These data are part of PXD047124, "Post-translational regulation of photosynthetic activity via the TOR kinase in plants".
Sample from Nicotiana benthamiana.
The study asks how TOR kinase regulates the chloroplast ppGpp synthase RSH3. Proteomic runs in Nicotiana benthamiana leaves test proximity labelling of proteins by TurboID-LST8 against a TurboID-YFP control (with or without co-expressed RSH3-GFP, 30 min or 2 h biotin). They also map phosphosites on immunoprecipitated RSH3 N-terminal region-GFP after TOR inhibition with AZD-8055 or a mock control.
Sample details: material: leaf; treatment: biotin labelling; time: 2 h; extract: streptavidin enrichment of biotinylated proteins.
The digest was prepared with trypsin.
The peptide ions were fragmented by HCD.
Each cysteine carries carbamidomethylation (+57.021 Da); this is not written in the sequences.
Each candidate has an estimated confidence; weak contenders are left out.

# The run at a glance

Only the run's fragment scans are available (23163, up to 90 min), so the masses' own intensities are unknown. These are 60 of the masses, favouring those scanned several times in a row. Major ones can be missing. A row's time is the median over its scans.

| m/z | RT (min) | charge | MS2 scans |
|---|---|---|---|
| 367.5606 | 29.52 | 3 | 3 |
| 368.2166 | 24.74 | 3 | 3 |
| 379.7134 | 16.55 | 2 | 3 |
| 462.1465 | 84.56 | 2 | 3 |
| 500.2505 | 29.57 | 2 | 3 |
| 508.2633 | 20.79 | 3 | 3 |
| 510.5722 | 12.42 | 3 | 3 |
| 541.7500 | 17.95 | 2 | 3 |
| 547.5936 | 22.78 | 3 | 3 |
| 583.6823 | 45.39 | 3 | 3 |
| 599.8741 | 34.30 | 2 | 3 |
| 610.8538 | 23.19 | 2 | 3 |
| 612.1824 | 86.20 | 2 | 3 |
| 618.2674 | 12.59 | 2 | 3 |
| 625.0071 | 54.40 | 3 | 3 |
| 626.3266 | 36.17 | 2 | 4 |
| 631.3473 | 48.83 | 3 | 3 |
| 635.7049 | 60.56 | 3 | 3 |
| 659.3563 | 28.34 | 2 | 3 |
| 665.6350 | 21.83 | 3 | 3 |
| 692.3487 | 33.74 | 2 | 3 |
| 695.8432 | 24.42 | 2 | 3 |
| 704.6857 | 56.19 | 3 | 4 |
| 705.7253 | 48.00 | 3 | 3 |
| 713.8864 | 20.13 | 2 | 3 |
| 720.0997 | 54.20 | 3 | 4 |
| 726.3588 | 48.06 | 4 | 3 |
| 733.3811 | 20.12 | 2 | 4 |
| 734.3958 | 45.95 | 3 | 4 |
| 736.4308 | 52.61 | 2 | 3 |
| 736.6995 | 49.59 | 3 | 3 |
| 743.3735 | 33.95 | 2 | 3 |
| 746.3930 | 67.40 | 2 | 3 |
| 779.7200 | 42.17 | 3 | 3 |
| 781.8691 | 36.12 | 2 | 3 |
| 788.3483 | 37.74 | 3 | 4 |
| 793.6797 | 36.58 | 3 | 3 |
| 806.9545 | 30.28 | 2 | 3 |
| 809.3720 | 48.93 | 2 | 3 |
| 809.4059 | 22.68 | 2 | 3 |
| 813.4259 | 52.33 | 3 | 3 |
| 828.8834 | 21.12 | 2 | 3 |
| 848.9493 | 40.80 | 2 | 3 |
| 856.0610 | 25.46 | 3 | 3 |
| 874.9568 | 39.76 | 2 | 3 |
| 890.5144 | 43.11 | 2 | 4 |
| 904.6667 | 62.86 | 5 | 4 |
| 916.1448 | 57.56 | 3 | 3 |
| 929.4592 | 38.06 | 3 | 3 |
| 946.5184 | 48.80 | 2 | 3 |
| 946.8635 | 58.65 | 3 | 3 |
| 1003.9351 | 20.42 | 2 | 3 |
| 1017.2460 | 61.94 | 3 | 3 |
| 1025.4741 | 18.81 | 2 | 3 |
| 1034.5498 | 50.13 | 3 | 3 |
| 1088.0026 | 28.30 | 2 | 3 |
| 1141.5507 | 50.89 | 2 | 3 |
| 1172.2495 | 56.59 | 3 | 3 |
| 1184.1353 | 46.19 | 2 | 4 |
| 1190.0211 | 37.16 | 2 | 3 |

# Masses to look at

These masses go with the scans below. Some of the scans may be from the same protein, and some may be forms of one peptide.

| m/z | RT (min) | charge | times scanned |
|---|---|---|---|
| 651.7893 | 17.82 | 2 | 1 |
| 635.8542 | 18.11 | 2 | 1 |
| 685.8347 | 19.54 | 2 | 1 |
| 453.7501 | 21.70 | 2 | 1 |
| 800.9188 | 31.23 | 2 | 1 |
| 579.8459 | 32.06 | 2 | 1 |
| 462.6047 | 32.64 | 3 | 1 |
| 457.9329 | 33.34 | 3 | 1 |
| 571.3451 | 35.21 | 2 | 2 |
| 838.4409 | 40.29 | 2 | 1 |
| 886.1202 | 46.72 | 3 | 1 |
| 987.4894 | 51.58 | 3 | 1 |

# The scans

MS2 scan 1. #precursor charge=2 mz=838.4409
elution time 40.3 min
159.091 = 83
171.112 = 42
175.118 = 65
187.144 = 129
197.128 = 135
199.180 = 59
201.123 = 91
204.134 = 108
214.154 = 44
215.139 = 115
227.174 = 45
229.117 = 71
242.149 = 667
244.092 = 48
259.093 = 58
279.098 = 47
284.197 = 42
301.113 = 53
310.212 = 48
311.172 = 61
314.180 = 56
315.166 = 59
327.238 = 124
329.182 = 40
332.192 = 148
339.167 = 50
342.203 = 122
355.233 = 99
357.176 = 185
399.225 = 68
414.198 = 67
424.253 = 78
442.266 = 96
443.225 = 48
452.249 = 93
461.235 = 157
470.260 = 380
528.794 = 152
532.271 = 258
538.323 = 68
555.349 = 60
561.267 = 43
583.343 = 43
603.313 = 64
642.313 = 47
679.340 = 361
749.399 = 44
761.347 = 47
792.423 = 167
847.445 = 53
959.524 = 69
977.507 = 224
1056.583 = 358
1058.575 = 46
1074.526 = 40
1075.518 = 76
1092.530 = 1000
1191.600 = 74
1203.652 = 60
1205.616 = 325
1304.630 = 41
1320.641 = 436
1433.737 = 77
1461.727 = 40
Best hit: TIEEFPPIVFAGEAR
Match confidence: fairly high
Protein: Phospho-2-dehydro-3-deoxyheptonate aldolase 1, chloroplastic (DHAPS-1, P27608, Nicotiana tabacum)
Labelled peaks:
ion	m/z
y1	175.12
a2	187.14
b2-H2O	197.13
b2	215.14
y10 2+	528.79
y7	749.40
y9	959.52
y10	1056.58
y11	1203.65
y13	1461.73

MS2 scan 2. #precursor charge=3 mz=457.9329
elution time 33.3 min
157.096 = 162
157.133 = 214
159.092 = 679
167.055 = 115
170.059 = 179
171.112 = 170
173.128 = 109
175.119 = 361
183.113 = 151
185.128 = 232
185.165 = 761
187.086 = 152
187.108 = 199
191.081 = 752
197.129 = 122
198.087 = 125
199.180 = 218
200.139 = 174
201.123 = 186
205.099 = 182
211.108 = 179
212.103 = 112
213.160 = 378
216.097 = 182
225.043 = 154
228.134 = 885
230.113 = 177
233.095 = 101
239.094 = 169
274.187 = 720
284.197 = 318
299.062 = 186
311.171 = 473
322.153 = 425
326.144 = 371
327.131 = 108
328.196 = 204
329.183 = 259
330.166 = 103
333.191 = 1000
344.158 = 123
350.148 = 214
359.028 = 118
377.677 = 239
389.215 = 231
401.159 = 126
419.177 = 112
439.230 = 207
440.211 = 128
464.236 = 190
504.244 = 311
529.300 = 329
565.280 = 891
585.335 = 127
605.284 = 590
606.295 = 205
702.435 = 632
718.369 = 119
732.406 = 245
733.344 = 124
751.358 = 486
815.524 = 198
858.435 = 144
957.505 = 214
Best hit: IAVIVGTITDDVR
Match confidence: high
Protein: 60S ribosomal protein L18-2-like (LOC104223056, A0A1U7W267, Nicotiana sylvestris)
Labelled peaks:
ion	m/z
a2	157.13
y1	175.12
b2	185.13
y2	274.19
b3	284.20
y3	389.22
y4	504.24
y11-H2O 2+	585.34
y5	605.28
y6	718.37
y8-H2O	858.44
y9-H2O	957.51

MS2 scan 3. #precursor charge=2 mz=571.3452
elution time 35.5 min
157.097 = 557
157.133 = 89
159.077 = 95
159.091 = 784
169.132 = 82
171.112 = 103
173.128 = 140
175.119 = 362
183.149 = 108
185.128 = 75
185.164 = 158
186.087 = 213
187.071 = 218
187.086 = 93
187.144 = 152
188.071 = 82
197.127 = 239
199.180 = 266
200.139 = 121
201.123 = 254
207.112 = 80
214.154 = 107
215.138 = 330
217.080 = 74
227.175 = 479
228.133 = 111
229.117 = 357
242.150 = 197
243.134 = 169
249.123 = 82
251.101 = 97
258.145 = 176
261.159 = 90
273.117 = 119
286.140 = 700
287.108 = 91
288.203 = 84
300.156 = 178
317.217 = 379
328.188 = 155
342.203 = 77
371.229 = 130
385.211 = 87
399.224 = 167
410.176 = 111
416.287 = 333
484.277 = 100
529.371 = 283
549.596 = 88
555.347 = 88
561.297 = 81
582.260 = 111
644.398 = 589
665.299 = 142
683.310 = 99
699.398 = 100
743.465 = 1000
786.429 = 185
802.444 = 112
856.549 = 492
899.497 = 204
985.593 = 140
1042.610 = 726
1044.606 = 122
Best hit: VGEIVDIVGLK
Match confidence: high
Protein: Elongation factor TuB, chloroplastic (TUFB, Q43364, Nicotiana sylvestris)
Labelled peaks:
ion	m/z
b2	157.10
int GE-CO	159.08
int GL	171.11
int GE	187.07
int DI-CO	201.12
int EI-CO	215.14
int DI	229.12
int EI	243.13
a3	258.15
b3	286.14
int GEI	300.16
y3	317.22
int IVD	328.19
int EIV	342.20
a4	371.23
int DIVG	385.21
b4	399.22
y4	416.29
y5	529.37
y6	644.40
y7	743.47
y8	856.55
y9	985.59
y10	1042.61

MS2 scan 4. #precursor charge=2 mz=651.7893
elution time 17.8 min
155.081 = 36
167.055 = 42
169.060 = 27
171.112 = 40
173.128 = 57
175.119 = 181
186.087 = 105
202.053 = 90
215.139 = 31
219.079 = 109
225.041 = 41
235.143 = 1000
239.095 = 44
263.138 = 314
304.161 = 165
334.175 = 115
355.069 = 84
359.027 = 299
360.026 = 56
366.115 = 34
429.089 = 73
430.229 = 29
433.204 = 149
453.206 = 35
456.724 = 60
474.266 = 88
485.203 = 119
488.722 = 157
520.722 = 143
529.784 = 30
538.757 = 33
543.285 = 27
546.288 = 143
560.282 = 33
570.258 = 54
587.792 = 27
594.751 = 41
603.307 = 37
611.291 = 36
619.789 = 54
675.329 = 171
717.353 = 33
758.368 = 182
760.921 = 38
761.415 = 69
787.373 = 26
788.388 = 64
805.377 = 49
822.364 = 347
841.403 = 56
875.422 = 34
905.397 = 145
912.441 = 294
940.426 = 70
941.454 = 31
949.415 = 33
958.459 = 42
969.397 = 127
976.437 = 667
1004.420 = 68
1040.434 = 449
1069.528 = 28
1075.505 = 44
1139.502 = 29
Best hit: YVAM(+15.99)M(+15.99)ELEER
Match confidence: high
Protein: Malic enzyme (LOC104228983, A0A1U7WMN8, Nicotiana sylvestris)
Labelled peaks:
ion	m/z
int VA	171.11
y1	175.12
int AM(+15.99)	219.08
a2	235.14
b2	263.14
y2	304.16
b3	334.18
int AM(+15.99)M(+15.99)	366.12
y3	433.20
y7-CH4SO 2+	453.21
y7 2+	485.20
y8-CH4SO 2+	488.72
y8 2+	520.72
y4	546.29
y9 2+	570.26
parent-CH4SO 2+	619.79
y5	675.33
y6-CH4SO	758.37
y6	822.36
y7-CH4SO	905.40
y7	969.40
y8-CH4SO	976.44
y8	1040.43
y9-CH4SO	1075.51
y9	1139.50

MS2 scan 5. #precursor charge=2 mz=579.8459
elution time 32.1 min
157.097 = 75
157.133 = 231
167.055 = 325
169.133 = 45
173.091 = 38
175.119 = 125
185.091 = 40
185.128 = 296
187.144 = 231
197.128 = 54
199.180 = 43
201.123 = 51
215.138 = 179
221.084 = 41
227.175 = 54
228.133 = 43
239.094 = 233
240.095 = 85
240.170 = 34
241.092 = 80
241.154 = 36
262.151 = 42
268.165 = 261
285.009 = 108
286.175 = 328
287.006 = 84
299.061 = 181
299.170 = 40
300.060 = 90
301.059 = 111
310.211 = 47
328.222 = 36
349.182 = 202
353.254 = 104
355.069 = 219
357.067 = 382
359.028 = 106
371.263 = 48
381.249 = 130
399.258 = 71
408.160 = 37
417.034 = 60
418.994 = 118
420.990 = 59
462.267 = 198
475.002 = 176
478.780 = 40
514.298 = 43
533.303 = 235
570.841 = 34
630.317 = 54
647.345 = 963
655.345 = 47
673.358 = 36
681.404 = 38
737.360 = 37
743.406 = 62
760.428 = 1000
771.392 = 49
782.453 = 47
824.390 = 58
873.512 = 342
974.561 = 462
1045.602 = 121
Best hit: LATLLNAISSR
Match confidence: high
Protein: ATP synthase protein MI25 (orf25(atp4), Q5MA26, Nicotiana tabacum)
Labelled peaks:
ion	m/z
a2	157.13
int AT	173.09
y1	175.12
b2	185.13
int TL-CO	187.14
int TL-H2O	197.13
int LL-CO	199.18
int IS	201.12
int TL	215.14
int LL	227.18
int LN	228.13
y2	262.15
b3-H2O	268.17
b3	286.18
int LNA	299.17
int TLL-H2O	310.21
int TLL	328.22
y3	349.18
a4	371.26
b4-H2O	381.25
b4	399.26
y4	462.27
y9-H2O 2+	478.78
y10-H2O 2+	514.30
y5	533.30
parent-H2O 2+	570.84
y6-NH3	630.32
y6	647.35
y7-NH3	743.41
y7	760.43
y8	873.51
y9	974.56
y10	1045.60

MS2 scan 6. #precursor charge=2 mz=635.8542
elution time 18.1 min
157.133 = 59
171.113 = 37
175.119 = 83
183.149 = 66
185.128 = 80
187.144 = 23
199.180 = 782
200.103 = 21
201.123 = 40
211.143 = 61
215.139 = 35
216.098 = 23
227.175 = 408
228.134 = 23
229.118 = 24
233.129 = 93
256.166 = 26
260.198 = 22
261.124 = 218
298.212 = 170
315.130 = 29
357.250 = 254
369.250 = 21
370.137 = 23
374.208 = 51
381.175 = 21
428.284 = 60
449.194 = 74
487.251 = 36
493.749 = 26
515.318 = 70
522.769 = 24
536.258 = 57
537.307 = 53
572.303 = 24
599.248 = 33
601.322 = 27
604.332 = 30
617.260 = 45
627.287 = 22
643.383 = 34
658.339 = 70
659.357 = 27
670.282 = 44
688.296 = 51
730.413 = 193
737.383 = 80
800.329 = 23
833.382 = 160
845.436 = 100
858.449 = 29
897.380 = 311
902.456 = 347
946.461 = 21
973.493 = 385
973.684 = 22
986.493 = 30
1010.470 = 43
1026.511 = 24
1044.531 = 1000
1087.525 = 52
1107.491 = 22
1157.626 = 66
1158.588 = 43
Best hit: IIAAGDSQSAPLK
Match confidence: high
Protein: Nodal modulator 3 (LOC104221427, A0A1U7VWN5, Nicotiana sylvestris)
Labelled peaks:
ion	m/z
int IA-CO	157.13
int PL-CO	183.15
int IA	185.13
a2	199.18
int AAG	200.10
int PL	211.14
int SQ	216.10
b2	227.18
int IAA	256.17
y2	260.20
b3	298.21
int AAGD	315.13
y3	357.25
b4	369.25
y4	428.28
y10 2+	487.25
y5	515.32
y11 2+	522.77
y6	643.38
y7	730.41
y8	845.44
y9	902.46
y10	973.49
y11-H2O	1026.51
y11	1044.53
y12	1157.63
Probably co-isolated: YPIPSTM(+15.99)CTGK/2 at m/z 635.79, with b2 261.12, b3 374.21, y7 800.33, y8 897.38, y9 1010.47

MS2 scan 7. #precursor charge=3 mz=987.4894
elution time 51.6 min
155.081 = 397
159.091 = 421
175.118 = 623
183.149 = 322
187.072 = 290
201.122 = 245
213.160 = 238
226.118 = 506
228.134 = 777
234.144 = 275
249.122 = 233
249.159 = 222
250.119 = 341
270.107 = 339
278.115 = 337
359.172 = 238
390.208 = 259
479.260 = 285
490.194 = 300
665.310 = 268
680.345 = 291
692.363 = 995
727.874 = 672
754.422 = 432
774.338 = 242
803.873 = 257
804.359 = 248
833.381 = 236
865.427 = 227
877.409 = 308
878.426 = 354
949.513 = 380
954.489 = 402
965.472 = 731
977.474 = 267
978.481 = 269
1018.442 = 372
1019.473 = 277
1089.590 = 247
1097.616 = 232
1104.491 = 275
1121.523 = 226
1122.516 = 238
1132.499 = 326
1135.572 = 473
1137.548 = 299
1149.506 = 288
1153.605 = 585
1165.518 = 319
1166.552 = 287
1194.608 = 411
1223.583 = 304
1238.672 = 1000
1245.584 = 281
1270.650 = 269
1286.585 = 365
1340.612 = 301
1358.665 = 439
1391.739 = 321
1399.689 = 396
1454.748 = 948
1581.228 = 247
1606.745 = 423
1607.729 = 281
Best hit: LNIPGQANNCYIFPGFGFGLVM(+15.99)SGTIR via the M+1 peak
Match confidence: medium
Protein: Malic enzyme (LOC104228983, A0A1U7WMN8, Nicotiana sylvestris), if the peptide is right
Labelled peaks:
ion	m/z
y1	175.12
b2	228.13
int PGFG	359.17
y7 2+	390.21
y6	680.35
y14 2+	727.87
y9	949.51
y11-H2O	1135.57
y11	1153.61
b11	1245.58
b12	1358.67
y14	1454.75

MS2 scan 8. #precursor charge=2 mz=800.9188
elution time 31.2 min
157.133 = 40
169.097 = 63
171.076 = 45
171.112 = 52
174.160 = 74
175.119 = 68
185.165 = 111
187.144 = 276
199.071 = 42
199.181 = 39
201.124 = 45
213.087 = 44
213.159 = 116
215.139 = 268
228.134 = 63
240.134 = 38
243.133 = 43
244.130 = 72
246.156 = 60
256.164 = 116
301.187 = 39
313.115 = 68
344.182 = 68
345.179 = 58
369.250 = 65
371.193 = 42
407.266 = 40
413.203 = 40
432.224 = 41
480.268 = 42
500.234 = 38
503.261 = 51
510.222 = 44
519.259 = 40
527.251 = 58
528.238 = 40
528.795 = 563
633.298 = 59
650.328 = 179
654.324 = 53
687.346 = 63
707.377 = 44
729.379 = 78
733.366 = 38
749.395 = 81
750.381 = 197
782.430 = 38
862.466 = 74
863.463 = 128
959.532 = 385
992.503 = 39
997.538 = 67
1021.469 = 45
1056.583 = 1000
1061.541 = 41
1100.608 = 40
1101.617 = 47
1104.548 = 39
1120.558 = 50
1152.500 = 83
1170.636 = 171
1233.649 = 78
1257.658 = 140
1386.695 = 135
Best hit: TLESNPPLVFAGEAR
Match confidence: high
Protein: a variant or close relative of Phospho-2-dehydro-3-deoxyheptonate aldolase 1, chloroplastic (DHAPS-1, P27608, Nicotiana tabacum)
Labelled peaks:
ion	m/z
y1	175.12
int LV-CO	185.17
a2	187.14
int LV	213.16
b2	215.14
int LE	243.13
y2	246.16
b3	344.18
int PPLV	407.27
b4-H2O	413.20
y4	432.22
y9 2+	480.27
y5	503.26
b5-H2O	527.25
y10 2+	528.80
y6-NH3	633.30
y6	650.33
y7	749.40
y9	959.53
y10	1056.58
y11	1170.64
y12	1257.66
y13	1386.70

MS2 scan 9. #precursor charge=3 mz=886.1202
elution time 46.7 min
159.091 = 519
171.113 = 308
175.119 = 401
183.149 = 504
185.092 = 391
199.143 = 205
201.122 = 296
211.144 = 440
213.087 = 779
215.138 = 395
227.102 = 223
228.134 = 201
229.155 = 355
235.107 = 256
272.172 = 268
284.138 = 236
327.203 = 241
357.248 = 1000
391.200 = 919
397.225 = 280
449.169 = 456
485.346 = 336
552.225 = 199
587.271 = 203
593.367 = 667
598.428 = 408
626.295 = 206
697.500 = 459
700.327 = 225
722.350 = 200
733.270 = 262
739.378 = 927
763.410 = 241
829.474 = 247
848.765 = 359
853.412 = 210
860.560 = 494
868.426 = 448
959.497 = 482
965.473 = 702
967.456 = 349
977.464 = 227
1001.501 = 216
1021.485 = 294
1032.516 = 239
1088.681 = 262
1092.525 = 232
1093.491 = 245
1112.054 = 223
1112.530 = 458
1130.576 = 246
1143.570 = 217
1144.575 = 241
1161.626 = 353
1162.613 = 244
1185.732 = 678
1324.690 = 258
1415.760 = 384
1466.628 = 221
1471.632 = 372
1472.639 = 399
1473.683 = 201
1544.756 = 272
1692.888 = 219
Best hit: IPWIDNPEFEDDPDLYVLKPIK
Match confidence: high
Protein: Calreticulin (LOC104234366, A0A1U7XIC5, Nicotiana sylvestris)
Labelled peaks:
ion	m/z
W immonium	159.09
a2	183.15
int DP-CO	185.09
b2	211.14
int DP	213.09
int PE	227.10
int PW	284.14
y3	357.25
b3	397.23
y4	485.35
y10 2+	593.37
y5	598.43
int PWIDN	626.30
y6	697.50
b6-NH3	722.35
int PEFEDD	733.27
b6	739.38
y7	860.56
y16 2+	959.50
b8	965.47
y9	1088.68
b9	1112.53
y19 2+	1130.58
y10	1185.73
b12	1471.63
b12 isotope	1472.64

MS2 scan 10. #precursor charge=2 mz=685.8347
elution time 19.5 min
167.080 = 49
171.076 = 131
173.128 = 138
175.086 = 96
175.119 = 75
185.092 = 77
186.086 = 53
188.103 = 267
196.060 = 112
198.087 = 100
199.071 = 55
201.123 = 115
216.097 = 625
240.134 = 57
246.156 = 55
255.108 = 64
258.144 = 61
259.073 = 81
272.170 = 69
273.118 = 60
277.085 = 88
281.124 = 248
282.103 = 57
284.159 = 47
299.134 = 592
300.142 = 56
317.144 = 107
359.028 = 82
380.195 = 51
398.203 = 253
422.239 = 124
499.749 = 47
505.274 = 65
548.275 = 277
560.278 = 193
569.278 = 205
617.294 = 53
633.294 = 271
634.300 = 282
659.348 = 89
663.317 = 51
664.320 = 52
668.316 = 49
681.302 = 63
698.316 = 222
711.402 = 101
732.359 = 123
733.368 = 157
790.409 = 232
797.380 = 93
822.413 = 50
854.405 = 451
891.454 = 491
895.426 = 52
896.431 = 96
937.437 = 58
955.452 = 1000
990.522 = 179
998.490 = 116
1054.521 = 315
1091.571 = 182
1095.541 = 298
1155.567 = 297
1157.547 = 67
Best hit: NTTVTGVEM(+15.99)FQK
Match confidence: high
Protein: Elongation factor TuB, chloroplastic (TUFB, Q43364, Nicotiana sylvestris)
Labelled peaks:
ion	m/z
int TV-CO	173.13
a2	188.10
b2-H2O	198.09
b2-NH3	199.07
int TV	201.12
b2	216.10
y2-NH3	258.14
int EM(+15.99)-H2O	259.07
int EM(+15.99)	277.09
b3-H2O	299.13
b3	317.14
b4-H2O	398.20
y3	422.24
y4-CH4SO	505.27
y4	569.28
y5	698.32
y7-CH4SO	790.41
y6	797.38
y7	854.41
y8-CH4SO	891.45
y8-H2O	937.44
y8	955.45
y9-CH4SO	990.52
y9	1054.52
y10-CH4SO	1091.57
y10	1155.57

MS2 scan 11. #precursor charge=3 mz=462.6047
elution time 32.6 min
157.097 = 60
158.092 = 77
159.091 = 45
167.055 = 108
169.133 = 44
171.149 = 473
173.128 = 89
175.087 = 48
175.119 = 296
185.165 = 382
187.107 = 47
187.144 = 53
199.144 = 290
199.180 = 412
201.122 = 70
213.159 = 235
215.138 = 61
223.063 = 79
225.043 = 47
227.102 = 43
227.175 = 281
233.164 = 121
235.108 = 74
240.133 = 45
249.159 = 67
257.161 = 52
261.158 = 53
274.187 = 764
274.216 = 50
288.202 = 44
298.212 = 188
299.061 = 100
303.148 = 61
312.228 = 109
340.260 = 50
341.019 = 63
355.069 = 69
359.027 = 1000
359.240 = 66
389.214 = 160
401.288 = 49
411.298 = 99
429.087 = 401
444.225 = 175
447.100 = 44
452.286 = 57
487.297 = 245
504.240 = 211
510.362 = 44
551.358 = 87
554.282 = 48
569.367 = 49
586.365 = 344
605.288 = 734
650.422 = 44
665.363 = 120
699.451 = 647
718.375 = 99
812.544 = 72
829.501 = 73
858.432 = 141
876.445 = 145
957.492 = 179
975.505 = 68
Best hit: VVVIVGTITDDVR
Match confidence: high
Protein: a variant or close relative of 60S ribosomal protein L18-2-like (LOC104223056, A0A1U7W267, Nicotiana sylvestris)
Labelled peaks:
ion	m/z
y1-NH3	158.09
a2	171.15
y1	175.12
b2	199.14
y2-NH3	257.16
y2	274.19
b3	298.21
y5 2+	303.15
int VVI	312.23
y3	389.21
b4	411.30
y4	504.24
b5	510.36
y5	605.29
b7-H2O	650.42
y6	718.38
y8-H2O	858.43
y8	876.45
y9-H2O	957.49
y9	975.51

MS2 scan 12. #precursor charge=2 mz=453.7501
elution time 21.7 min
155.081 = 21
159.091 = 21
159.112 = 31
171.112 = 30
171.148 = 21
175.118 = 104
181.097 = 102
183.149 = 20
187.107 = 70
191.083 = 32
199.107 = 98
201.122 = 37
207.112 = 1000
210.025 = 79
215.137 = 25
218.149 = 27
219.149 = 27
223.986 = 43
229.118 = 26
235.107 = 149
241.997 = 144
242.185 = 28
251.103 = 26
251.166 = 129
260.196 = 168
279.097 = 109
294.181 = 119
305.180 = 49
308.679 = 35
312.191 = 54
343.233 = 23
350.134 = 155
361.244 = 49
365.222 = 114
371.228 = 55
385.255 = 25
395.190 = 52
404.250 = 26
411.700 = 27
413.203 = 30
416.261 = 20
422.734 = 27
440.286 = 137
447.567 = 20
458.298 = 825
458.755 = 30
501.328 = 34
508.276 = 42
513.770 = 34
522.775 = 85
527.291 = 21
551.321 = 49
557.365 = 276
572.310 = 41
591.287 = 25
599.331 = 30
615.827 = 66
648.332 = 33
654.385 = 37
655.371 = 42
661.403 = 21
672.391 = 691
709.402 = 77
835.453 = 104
Best hit: AYDVPTLK
Match confidence: high
Protein: 60S ribosomal protein L18-2-like (LOC104223056, A0A1U7W267, Nicotiana sylvestris)
Labelled peaks:
ion	m/z
int PT-CO	171.11
int PT-H2O	181.10
int PT	199.11
a2	207.11
int TL	215.14
b2	235.11
y2-H2O	242.19
int YD-CO	251.10
y2	260.20
int YD	279.10
int PTL-H2O	294.18
int PTL	312.19
y3-H2O	343.23
b3	350.13
y3	361.24
int DVPT	413.20
y4-H2O	440.29
y4	458.30
y5	557.37
y6-H2O	654.39
y6-NH3	655.37
y6	672.39
y7	835.45

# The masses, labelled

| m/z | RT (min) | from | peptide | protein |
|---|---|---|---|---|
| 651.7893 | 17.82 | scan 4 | YVAM(+15.99)M(+15.99)ELEER | Malic enzyme (A0A1U7WMN8) |
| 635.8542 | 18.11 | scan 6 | IIAAGDSQSAPLK | Nodal modulator 3 (A0A1U7VWN5) |
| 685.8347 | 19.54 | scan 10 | NTTVTGVEM(+15.99)FQK | TUFB |
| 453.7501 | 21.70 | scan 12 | AYDVPTLK | 60S ribosomal protein L18-2-like (A0A1U7W267) |
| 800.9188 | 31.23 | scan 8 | TLESNPPLVFAGEAR | a variant or close relative of DHAPS-1 |
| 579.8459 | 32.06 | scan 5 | LATLLNAISSR | orf25(atp4) |
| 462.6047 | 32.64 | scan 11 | VVVIVGTITDDVR | a variant or close relative of 60S ribosomal protein L18-2-like (A0A1U7W267) |
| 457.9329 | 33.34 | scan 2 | IAVIVGTITDDVR | 60S ribosomal protein L18-2-like (A0A1U7W267) |
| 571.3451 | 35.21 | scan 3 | VGEIVDIVGLK | TUFB |
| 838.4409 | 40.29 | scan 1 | TIEEFPPIVFAGEAR | DHAPS-1 |
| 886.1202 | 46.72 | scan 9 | IPWIDNPEFEDDPDLYVLKPIK | Calreticulin (A0A1U7XIC5) |
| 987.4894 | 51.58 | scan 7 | LNIPGQANNCYIFPGFGFGLVM(+15.99)SGTIR via the M+1 peak (uncertain) | Malic enzyme (A0A1U7WMN8), if the peptide is right |

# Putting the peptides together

- Scans 1 and 8: 2 peptides of Phospho-2-dehydro-3-deoxyheptonate aldolase 1, chloroplastic (DHAPS-1, P27608, Nicotiana tabacum) or of its close relatives.
- Scans 2, 11 and 12: 3 peptides of 60S ribosomal protein L18-2-like (LOC104223056, A0A1U7W267, Nicotiana sylvestris) or of its close relatives.
- Scans 3 and 10: 2 peptides of Elongation factor TuB, chloroplastic (TUFB, Q43364, Nicotiana sylvestris). These scans cover residues 325-335 and 339-350 of its 485 residues.